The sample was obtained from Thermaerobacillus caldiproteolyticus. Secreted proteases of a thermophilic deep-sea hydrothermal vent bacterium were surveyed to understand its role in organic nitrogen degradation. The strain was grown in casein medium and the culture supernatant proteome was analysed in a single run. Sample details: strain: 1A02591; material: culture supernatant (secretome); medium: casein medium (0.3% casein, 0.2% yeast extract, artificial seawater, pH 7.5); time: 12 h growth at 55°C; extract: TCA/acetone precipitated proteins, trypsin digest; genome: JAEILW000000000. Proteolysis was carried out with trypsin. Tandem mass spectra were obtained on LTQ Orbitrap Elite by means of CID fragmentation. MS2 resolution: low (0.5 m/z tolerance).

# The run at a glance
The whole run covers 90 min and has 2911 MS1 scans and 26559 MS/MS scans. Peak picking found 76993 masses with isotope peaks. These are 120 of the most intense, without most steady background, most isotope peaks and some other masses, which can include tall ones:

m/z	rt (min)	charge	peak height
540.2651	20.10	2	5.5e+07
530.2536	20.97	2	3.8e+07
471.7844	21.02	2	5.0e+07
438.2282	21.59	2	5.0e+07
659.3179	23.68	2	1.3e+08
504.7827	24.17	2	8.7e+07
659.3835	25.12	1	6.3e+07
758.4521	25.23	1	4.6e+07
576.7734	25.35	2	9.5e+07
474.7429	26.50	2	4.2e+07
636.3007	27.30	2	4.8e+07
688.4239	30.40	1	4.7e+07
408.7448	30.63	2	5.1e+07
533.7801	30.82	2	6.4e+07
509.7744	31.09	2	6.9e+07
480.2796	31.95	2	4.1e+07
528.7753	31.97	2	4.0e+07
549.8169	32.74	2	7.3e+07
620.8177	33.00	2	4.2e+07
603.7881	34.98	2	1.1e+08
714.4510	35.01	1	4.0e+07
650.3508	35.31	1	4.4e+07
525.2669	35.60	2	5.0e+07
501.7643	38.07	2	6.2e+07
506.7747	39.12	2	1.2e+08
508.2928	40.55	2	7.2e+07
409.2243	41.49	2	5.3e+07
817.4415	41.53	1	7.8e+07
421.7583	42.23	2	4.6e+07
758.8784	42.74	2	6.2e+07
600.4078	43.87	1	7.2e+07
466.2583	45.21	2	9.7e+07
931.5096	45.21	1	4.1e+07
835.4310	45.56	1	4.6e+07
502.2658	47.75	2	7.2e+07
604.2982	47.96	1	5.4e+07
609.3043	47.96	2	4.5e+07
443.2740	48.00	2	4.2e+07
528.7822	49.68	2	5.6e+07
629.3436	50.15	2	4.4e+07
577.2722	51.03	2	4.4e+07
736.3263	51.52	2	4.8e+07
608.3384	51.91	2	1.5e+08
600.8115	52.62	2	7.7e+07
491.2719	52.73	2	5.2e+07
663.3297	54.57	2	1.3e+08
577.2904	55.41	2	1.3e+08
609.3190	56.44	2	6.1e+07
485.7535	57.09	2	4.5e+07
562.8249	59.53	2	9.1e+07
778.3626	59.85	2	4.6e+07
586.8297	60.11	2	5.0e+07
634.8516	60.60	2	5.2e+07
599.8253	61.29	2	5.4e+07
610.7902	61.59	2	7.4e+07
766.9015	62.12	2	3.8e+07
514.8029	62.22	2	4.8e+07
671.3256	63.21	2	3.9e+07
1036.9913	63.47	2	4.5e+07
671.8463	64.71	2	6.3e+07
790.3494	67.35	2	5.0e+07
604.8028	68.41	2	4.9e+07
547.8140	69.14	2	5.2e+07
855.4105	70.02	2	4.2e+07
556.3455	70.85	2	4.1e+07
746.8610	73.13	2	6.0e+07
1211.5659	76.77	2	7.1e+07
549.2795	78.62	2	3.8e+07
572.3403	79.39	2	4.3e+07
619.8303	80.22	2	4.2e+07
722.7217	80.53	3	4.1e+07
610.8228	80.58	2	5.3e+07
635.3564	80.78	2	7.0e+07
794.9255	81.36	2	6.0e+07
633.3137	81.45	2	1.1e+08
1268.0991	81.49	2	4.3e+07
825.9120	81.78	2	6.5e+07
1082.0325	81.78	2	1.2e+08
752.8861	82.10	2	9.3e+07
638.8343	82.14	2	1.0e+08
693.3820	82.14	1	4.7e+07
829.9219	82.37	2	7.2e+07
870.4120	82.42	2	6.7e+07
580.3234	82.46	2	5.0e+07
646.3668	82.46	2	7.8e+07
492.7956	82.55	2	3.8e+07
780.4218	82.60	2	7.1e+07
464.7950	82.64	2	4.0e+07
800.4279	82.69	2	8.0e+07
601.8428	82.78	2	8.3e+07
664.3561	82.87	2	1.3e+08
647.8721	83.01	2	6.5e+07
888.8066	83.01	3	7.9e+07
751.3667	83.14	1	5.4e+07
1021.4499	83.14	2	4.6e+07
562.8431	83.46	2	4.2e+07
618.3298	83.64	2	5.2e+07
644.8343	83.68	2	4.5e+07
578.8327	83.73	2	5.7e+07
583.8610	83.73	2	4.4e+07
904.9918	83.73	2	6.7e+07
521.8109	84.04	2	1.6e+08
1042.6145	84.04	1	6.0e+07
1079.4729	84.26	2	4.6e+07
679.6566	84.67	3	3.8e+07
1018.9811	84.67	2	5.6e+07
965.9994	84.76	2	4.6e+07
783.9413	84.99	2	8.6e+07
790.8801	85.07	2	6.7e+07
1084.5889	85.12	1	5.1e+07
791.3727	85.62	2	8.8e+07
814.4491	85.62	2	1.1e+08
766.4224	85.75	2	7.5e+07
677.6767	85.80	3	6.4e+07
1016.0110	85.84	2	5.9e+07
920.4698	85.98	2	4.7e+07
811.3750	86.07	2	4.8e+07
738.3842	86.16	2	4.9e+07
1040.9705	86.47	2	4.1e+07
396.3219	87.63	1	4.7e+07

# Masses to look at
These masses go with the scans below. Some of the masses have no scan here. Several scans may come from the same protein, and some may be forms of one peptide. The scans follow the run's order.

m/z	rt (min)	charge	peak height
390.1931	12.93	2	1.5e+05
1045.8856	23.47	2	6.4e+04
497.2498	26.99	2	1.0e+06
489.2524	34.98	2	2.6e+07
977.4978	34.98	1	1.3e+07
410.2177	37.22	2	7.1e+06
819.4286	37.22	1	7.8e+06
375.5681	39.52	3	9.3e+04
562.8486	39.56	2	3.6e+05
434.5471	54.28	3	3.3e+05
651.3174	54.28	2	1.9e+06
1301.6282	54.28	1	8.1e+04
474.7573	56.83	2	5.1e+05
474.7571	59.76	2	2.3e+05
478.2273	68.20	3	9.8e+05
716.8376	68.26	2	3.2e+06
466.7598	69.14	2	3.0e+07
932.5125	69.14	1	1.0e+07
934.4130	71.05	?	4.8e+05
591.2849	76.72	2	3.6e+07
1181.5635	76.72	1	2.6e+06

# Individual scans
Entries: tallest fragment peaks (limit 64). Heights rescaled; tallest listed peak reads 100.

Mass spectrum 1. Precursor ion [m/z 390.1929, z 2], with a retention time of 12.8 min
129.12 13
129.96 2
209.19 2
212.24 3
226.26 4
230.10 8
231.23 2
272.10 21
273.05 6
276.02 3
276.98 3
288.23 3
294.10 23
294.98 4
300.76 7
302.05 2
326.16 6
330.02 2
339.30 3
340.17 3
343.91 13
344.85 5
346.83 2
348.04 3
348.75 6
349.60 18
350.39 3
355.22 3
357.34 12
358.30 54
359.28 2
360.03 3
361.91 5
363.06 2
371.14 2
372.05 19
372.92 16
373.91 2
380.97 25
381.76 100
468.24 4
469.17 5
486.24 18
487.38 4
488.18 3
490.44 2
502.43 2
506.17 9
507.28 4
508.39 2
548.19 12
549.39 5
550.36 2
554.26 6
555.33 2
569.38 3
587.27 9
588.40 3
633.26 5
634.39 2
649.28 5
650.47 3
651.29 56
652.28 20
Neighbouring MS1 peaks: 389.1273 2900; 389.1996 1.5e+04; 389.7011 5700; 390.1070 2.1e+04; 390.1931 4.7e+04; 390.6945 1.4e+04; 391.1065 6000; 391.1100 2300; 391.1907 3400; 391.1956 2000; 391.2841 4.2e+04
Peaks accounted for: no assignments
Leading candidate: unknown

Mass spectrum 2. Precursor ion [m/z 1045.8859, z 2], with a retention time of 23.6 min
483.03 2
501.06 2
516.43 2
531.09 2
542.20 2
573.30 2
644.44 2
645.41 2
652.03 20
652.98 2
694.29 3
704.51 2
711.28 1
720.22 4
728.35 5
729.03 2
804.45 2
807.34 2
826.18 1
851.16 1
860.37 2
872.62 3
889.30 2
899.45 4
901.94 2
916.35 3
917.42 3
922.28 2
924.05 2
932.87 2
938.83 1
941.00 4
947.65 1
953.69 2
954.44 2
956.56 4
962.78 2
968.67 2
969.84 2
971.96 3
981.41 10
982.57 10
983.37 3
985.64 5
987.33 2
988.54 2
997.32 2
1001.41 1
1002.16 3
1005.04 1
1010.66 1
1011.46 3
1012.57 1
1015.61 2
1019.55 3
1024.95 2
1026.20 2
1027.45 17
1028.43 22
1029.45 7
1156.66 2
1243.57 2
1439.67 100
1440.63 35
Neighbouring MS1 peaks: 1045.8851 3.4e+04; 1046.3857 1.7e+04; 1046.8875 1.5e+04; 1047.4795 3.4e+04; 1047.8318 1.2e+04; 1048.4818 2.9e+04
Peaks accounted for: no assignments
Leading candidate: none found

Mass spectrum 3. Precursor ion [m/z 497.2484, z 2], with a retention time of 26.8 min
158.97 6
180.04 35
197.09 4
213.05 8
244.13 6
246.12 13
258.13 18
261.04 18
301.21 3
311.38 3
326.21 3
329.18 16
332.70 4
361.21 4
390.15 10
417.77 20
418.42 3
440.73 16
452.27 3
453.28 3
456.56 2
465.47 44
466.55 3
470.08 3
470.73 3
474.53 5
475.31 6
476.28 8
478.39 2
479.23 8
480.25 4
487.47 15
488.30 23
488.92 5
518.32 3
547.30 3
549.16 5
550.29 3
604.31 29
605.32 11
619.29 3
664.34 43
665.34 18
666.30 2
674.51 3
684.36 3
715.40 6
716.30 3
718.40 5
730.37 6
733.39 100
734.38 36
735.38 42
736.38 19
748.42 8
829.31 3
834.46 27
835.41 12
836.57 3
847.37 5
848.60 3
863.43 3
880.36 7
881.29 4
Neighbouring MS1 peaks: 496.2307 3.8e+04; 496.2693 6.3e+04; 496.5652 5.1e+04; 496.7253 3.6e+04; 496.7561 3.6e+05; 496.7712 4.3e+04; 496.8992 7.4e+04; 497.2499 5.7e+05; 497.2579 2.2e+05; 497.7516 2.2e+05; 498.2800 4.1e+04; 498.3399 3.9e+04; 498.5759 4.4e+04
Peaks accounted for: 246.12 y2 | 476.28 y4 | 547.30 y5 | 604.31 y6 | 733.39 y7 | 880.36 y8 | 440.73 y8²⁺ | 261.04 b2 | 390.15 b3 | 518.32 b5 | 619.29 b6 | 748.42 b7 | 847.37 b8 | 715.40 y7-H2O | 863.43 y8-NH3 | 730.37 b7-H2O | 829.31 b8-H2O | 488.30 prec-H2O²⁺ | 605.32 y6+i | 734.38 y7+i | 881.29 y8+i
Leading candidate: LM(ox)EGATEVK (0.99)

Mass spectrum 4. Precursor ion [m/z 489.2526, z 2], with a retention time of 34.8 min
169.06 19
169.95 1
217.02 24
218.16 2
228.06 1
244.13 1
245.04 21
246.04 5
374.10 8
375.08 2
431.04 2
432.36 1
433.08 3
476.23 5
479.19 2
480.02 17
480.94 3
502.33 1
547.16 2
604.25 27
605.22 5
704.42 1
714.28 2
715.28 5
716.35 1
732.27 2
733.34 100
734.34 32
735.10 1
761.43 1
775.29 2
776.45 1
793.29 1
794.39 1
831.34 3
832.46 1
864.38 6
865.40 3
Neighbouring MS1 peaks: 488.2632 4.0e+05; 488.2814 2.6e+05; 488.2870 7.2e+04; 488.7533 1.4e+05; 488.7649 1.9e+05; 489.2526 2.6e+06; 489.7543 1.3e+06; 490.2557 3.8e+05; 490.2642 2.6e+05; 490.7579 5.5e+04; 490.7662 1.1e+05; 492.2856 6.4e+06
Compared with scan 3, the neutral mass is about 15.99 Da lighter. The peaks in common include that scan's y4, y6 and y7. Shifted by that mass: scan 3's b2 to 245.04, b3 to 374.10, b7 to 732.27, b8 to 831.34, y8 to 864.38.
Peaks accounted for: 476.23 y4 | 604.25 y6 | 733.34 y7 | 864.38 y8 | 245.04 b2 | 374.10 b3 | 732.27 b7 | 831.34 b8 | 715.28 y7-H2O | 217.02 a2 | 480.02 prec-H2O²⁺ | 605.22 y6+i | 734.34 y7+i | 832.46 b8+i | 865.40 y8+i
Leading candidate: LMEGATEVK (0.99)

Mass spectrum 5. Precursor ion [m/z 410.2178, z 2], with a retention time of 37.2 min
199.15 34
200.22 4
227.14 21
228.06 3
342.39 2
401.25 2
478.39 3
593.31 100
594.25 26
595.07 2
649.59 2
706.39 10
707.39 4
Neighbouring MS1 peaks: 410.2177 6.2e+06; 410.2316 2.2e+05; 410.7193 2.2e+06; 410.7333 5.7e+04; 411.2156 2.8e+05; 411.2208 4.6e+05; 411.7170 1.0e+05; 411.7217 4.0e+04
Peaks accounted for: 478.39 y4 | 593.31 y5 | 706.39 y6 | 227.14 b2 | 342.39 b3 | 199.15 a2 | 401.25 prec-H2O²⁺ | 594.25 y5+i | 707.39 y6+i
Leading candidate: IIDAMEK (0.98)

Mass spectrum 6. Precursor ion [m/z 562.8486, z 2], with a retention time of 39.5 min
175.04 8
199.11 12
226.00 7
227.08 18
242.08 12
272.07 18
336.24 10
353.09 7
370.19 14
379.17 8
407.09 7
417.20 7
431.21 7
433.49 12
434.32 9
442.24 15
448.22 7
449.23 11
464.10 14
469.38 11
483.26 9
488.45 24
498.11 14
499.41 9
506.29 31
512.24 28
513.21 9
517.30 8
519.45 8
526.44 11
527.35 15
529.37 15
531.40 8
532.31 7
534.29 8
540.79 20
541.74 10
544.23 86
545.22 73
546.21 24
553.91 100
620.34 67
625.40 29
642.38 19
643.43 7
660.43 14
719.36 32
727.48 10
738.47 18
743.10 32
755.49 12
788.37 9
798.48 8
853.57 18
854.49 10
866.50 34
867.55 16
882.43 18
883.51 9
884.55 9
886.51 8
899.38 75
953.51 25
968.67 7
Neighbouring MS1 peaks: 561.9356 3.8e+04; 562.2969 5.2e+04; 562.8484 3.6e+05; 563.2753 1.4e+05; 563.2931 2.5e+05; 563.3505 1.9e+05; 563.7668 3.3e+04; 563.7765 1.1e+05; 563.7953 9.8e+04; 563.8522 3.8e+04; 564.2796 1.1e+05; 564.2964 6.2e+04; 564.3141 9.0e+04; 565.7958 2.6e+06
Peaks accounted for: 175.04 y1 | 272.07 y2 | 529.37 y4 | 642.38 y5 | 755.49 y6 | 442.24 y7²⁺ | 506.29 y8²⁺ | 242.08 b2 | 370.19 b3 | 483.26 b4 | 853.57 b7 | 625.40 y5-NH3 | 738.47 y6-NH3 | 353.09 b3-NH3 | 553.91 prec-H2O²⁺ | 643.43 y5+i | 854.49 b7+i
Leading candidate: LQQILTRPR (0.99)

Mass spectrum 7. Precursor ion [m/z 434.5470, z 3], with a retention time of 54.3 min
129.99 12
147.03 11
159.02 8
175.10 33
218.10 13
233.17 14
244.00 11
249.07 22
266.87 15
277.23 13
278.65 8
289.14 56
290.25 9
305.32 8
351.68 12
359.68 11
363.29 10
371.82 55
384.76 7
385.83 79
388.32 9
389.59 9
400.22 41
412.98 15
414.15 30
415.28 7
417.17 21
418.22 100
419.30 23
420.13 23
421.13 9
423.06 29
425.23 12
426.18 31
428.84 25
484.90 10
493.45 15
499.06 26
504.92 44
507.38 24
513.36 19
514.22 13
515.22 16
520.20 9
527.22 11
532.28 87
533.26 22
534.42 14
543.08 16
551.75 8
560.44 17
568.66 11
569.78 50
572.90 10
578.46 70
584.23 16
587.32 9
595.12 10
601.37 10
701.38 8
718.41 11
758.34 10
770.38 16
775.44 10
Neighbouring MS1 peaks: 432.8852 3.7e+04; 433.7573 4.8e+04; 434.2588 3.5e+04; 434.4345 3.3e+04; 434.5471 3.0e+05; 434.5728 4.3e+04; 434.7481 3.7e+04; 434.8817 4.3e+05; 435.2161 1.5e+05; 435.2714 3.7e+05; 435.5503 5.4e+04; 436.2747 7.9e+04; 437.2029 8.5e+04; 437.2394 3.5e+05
Peaks accounted for: 147.03 y1 | 218.10 y2 | 289.14 y3 | 418.22 y4 | 532.28 y5 | 266.87 y5²⁺ | 718.41 y6 | 359.68 y6²⁺ | 775.44 y7 | 388.32 y7²⁺ | 513.36 y9²⁺ | 414.15 b3 | 527.22 b4 | 584.23 b5 | 770.38 b6 | 507.38 b8²⁺ | 578.46 b10²⁺ | 400.22 y4-H2O | 701.38 y6-NH3 | 249.07 a2 | 385.83 b6²⁺ or y10³⁺ | 428.84 prec-H2O³⁺ | 159.02 imm. W | 415.28 b3+i | 419.30 y4+i | 533.26 y5+i
Leading candidate: FEHLGWNEAAK (0.99)

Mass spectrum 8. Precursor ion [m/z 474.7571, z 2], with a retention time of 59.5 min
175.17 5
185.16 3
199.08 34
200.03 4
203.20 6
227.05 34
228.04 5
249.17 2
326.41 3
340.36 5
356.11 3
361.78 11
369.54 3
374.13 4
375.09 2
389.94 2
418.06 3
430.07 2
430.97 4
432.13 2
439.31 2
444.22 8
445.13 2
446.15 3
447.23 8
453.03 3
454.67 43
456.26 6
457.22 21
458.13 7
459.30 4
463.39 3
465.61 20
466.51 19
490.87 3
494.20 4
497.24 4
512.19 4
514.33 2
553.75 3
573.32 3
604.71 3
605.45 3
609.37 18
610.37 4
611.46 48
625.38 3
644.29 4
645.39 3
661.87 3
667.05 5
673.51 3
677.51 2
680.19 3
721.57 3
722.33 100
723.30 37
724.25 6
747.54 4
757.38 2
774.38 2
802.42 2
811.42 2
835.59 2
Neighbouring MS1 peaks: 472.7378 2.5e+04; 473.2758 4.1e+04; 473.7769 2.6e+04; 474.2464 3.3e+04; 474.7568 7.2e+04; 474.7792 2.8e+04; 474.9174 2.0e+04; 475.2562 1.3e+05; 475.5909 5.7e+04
Relative to scan 5, the neutral mass is about 129.08 Da heavier. Recurring here: that scan's b2. Shifted by that mass: scan 5's y5 to 722.33 (y6 here), y6 to 835.59 (y7 here).
Peaks accounted for: 494.20 y4 | 609.37 y5 | 722.33 y6 | 361.78 y6²⁺ | 835.59 y7 | 227.05 b2 | 340.36 b3 | 673.51 b6 | 802.42 b7 | 199.08 a2 | 465.61 prec-H2O²⁺ | 610.37 y5+i | 723.30 y6+i
Leading candidate: LIIDAM(ox)EK (0.99)

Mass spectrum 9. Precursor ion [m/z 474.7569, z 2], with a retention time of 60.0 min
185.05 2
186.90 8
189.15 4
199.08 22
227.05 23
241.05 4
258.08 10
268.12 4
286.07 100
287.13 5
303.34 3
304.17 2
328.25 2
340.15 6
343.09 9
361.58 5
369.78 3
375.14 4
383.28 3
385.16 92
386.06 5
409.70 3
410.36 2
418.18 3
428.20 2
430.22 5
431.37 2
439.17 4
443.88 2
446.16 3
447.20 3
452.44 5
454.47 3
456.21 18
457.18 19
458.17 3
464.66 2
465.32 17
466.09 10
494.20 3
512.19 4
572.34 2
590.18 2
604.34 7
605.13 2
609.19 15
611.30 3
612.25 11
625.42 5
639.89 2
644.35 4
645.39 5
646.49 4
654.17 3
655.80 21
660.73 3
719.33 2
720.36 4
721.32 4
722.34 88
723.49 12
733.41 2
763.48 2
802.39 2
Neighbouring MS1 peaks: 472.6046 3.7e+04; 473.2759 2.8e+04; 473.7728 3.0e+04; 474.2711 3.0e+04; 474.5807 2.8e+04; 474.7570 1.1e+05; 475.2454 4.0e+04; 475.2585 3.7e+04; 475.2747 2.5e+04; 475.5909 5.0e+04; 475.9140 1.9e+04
Same precursor as scan 8. The peaks in common include that scan's b2, b3, b7, y4, y5 and y6.
Peaks accounted for: 494.20 y4 | 609.19 y5 | 722.34 y6 | 227.05 b2 | 340.15 b3 | 802.39 b7 | 258.08 y2-H2O | 199.08 a2 | 723.49 y6+i
Leading candidate: LIIDAM(ox)EK (0.98)

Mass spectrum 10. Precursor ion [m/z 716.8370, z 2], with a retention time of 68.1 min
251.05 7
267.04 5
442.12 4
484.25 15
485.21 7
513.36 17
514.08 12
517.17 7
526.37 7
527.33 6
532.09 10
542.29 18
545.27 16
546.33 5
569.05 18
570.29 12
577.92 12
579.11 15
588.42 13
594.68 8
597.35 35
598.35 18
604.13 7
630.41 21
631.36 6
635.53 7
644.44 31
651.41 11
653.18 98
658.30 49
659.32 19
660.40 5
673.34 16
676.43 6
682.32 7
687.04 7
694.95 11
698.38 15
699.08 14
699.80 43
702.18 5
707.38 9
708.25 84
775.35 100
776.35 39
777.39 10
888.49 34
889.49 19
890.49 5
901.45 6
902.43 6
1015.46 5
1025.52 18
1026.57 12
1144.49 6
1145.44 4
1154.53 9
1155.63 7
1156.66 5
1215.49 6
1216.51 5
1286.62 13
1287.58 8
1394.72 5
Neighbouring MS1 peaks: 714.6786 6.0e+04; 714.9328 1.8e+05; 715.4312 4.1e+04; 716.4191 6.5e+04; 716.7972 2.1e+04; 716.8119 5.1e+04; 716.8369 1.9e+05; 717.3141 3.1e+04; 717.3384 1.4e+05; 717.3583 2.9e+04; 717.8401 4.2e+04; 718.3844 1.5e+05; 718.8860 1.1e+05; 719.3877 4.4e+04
Relative to scan 7, the neutral mass is about 131.04 Da heavier. Shared peaks include that scan's y7 and y9²⁺. Moved by the same mass: scan 7's b3 to 545.27 (b4 here), b4 to 658.30 (b5 here), b6 to 901.45 (b7 here).
Peaks accounted for: 775.35 y7 | 888.49 y8 | 1025.52 y9 | 513.36 y9²⁺ | 1154.53 y10 | 577.92 y10²⁺ | 651.41 y11²⁺ | 545.27 b4 | 658.30 b5 | 901.45 b7 | 1015.46 b8 | 1144.49 b9 | 1215.49 b10 | 1286.62 b11 | 251.05 a2 | 517.17 a4 | 630.41 a5 | 708.25 prec-H2O²⁺ | 546.33 b4+i | 659.32 b5+i | 776.35 y7+i | 889.49 y8+i | 1026.57 y9+i | 1145.44 b9+i | 1155.63 y10+i | 1216.51 b10+i | 1287.58 b11+i
Leading candidate: MFEHLGWNEAAK (0.99)

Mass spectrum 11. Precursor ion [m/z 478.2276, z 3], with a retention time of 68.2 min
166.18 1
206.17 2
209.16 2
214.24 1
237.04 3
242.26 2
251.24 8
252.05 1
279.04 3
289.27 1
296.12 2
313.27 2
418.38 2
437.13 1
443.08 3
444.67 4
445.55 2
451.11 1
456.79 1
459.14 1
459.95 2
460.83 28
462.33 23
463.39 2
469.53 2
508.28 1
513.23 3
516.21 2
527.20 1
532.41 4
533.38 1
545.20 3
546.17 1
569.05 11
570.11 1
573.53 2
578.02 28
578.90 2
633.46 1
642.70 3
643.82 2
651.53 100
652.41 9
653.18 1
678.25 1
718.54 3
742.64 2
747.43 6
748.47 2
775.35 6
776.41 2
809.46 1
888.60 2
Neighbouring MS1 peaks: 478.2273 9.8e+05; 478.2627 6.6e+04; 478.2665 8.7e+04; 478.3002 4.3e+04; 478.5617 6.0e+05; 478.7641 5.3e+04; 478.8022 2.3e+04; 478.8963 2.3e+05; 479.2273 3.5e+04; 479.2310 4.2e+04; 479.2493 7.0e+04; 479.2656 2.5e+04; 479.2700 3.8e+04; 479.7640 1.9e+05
The same neutral mass as scan 10, at another charge and at about the same time. The peaks in common include that scan's b4, y7, y9²⁺, y10²⁺ and y11²⁺.
Peaks accounted for: 532.41 y5 | 718.54 y6 | 775.35 y7 | 444.67 y8²⁺ | 513.23 y9²⁺ | 578.02 y10²⁺ | 651.53 y11²⁺ | 279.04 b2 | 545.20 b4 | 569.05 y10-H2O²⁺ | 251.24 a2 | 533.38 y5+i | 546.17 b4+i | 776.41 y7+i
Leading candidate: MFEHLGWNEAAK (0.99)

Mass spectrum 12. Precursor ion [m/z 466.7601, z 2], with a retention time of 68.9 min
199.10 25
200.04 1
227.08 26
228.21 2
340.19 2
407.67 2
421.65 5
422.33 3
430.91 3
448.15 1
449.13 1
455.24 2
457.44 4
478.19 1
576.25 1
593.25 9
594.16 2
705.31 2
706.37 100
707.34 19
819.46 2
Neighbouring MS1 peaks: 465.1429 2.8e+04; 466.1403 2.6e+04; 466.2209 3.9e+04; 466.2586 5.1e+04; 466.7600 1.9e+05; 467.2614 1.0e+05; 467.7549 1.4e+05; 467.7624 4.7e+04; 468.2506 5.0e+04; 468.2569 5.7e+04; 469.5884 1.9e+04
Compared with scan 9, the neutral mass is about 15.99 Da lighter. Shared peaks include scan 9's b2 and b3. Shifted by that mass: that scan's y5 to 593.25, y6 to 706.37.
Peaks accounted for: 593.25 y5 | 706.37 y6 | 819.46 y7 | 227.08 b2 | 340.19 b3 | 455.24 b4 | 576.25 y5-NH3 | 199.10 a2 | 594.16 y5+i | 707.34 y6+i
Leading candidate: LIIDAMEK (0.99)

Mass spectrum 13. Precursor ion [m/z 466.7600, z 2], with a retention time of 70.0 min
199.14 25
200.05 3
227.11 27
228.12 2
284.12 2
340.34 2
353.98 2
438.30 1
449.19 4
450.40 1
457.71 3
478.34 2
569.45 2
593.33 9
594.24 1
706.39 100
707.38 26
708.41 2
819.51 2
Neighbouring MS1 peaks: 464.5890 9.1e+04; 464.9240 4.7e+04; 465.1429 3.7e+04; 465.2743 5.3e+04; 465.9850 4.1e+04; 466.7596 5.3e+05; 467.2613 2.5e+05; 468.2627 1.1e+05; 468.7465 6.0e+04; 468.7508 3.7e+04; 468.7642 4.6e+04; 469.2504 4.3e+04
Same precursor as scan 12. The peaks in common include scan 12's b2, b3, y5, y6 and y7.
Peaks accounted for: 593.33 y5 | 706.39 y6 | 819.51 y7 | 227.11 b2 | 340.34 b3 | 199.14 a2 | 457.71 prec-H2O²⁺ | 594.24 y5+i | 707.38 y6+i
Leading candidate: LIIDAMEK (0.99)

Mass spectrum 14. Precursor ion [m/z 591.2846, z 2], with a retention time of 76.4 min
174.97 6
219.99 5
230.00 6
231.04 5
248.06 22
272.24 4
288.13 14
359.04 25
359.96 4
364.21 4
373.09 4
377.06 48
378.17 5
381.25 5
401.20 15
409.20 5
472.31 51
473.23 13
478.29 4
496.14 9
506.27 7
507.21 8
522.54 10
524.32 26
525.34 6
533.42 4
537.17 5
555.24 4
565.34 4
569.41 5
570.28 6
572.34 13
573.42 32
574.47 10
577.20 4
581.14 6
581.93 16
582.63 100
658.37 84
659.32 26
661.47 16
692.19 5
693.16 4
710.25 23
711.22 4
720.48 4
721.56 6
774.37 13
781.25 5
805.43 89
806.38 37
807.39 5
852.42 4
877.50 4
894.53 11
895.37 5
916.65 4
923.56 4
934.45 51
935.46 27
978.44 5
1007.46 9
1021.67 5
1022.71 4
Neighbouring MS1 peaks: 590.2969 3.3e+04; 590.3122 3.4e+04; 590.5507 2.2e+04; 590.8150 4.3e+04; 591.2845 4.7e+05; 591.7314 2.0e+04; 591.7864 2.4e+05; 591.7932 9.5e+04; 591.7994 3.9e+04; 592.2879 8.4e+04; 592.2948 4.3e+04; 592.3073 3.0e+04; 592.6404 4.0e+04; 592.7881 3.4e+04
Peaks accounted for: 174.97 y1 | 288.13 y2 | 401.20 y3 | 472.31 y4 | 658.37 y6 | 805.43 y7 | 934.45 y8 | 248.06 b2 | 377.06 b3 | 524.32 b4 | 710.25 b6 | 781.25 b7 | 1007.46 b9 | 569.41 y5-H2O | 570.28 y5-NH3 | 230.00 b2-H2O | 359.04 b3-H2O | 506.27 b4-H2O | 577.20 b5-H2O | 692.19 b6-H2O | 219.99 a2 | 496.14 a4 | 582.63 prec-H2O²⁺ | 359.96 b3-H2O+i | 378.17 b3+i | 473.23 y4+i | 525.34 b4+i | 659.32 y6+i | 711.22 b6+i | 806.38 y7+i | 935.46 y8+i
Leading candidate: C(cam)SEFADALIR (0.99)

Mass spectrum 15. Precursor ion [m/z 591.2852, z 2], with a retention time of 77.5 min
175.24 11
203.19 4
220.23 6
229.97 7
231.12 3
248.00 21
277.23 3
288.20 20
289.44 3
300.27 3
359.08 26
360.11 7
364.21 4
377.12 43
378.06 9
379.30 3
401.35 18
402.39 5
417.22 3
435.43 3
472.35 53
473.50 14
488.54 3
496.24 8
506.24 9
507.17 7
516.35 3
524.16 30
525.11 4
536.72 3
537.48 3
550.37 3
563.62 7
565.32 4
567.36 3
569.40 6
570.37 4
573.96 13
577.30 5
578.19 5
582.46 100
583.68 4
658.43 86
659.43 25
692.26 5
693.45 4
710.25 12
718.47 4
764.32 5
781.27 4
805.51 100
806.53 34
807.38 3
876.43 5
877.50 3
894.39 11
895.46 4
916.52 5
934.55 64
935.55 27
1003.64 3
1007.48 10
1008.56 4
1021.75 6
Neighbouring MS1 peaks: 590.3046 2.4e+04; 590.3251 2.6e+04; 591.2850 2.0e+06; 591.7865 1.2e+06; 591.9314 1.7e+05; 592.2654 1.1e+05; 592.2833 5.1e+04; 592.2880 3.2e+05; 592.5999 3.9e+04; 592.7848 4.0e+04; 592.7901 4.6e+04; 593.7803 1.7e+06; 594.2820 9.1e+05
Same precursor as scan 14. Recurring here: that scan's b9, y1, y2, y3, y4, y6, y7 and y8.
Peaks accounted for: 175.24 y1 | 288.20 y2 | 401.35 y3 | 472.35 y4 | 658.43 y6 | 805.51 y7 | 934.55 y8 | 248.00 b2 | 377.12 b3 | 524.16 b4 | 710.25 b6 | 781.27 b7 | 894.39 b8 | 1007.48 b9 | 569.40 y5-H2O | 916.52 y8-H2O | 1003.64 y9-H2O | 359.08 b3-H2O | 506.24 b4-H2O | 577.30 b5-H2O | 692.26 b6-H2O | 876.43 b8-H2O | 220.23 a2 | 496.24 a4 | 582.46 prec-H2O²⁺ | 378.06 b3+i | 402.39 y3+i | 473.50 y4+i | 525.11 b4+i | 659.43 y6+i | 806.53 y7+i | 877.50 b8-H2O+i | 895.46 b8+i | 935.55 y8+i | 1008.56 b9+i
Leading candidate: C(cam)SEFADALIR (0.99)

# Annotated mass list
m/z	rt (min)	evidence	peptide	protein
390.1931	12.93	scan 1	unassigned	-
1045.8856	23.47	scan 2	unassigned	-
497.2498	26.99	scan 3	LM(ox)EGATEVK	Isocitrate dehydrogenase [NADP] (A0A7V9Z4B3)
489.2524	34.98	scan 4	LMEGATEVK	Isocitrate dehydrogenase [NADP] (A0A7V9Z4B3)
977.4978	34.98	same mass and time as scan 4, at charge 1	LMEGATEVK	Isocitrate dehydrogenase [NADP] (A0A7V9Z4B3)
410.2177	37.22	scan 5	IIDAMEK	Isocitrate dehydrogenase [NADP] (A0A7V9Z4B3)
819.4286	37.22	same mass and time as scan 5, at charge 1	IIDAMEK	Isocitrate dehydrogenase [NADP] (A0A7V9Z4B3)
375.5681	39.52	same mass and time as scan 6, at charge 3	LQQILTRPR	Isocitrate dehydrogenase [NADP] (A0A7V9Z4B3)
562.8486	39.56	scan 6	LQQILTRPR	Isocitrate dehydrogenase [NADP] (A0A7V9Z4B3)
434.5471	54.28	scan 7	FEHLGWNEAAK	Isocitrate dehydrogenase [NADP] (A0A7V9Z4B3)
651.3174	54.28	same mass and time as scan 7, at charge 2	FEHLGWNEAAK	Isocitrate dehydrogenase [NADP] (A0A7V9Z4B3)
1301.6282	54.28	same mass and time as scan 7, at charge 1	FEHLGWNEAAK	Isocitrate dehydrogenase [NADP] (A0A7V9Z4B3)
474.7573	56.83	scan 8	LIIDAM(ox)EK	Isocitrate dehydrogenase [NADP] (A0A7V9Z4B3)
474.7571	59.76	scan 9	LIIDAM(ox)EK	Isocitrate dehydrogenase [NADP] (A0A7V9Z4B3)
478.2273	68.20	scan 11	MFEHLGWNEAAK	Isocitrate dehydrogenase [NADP] (A0A7V9Z4B3)
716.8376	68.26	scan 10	MFEHLGWNEAAK	Isocitrate dehydrogenase [NADP] (A0A7V9Z4B3)
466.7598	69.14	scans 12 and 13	LIIDAMEK	Isocitrate dehydrogenase [NADP] (A0A7V9Z4B3)
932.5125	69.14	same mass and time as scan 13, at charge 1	LIIDAMEK	Isocitrate dehydrogenase [NADP] (A0A7V9Z4B3)
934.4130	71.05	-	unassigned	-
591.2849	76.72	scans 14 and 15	C(cam)SEFADALIR	Isocitrate dehydrogenase [NADP] (A0A7V9Z4B3)
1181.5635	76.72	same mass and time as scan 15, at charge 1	C(cam)SEFADALIR	Isocitrate dehydrogenase [NADP] (A0A7V9Z4B3)

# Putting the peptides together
- Scans 3, 4, 5, 6, 7, 8, 9, 10, 11, 12, 13, 14 and 15: 7 peptides of Isocitrate dehydrogenase [NADP] (HNR31_000536, A0A7V9Z4B3, Thermaerobacillus caldiproteolyticus). These scans cover residues 290-298, 369-388 and 402-420 of its 424 residues.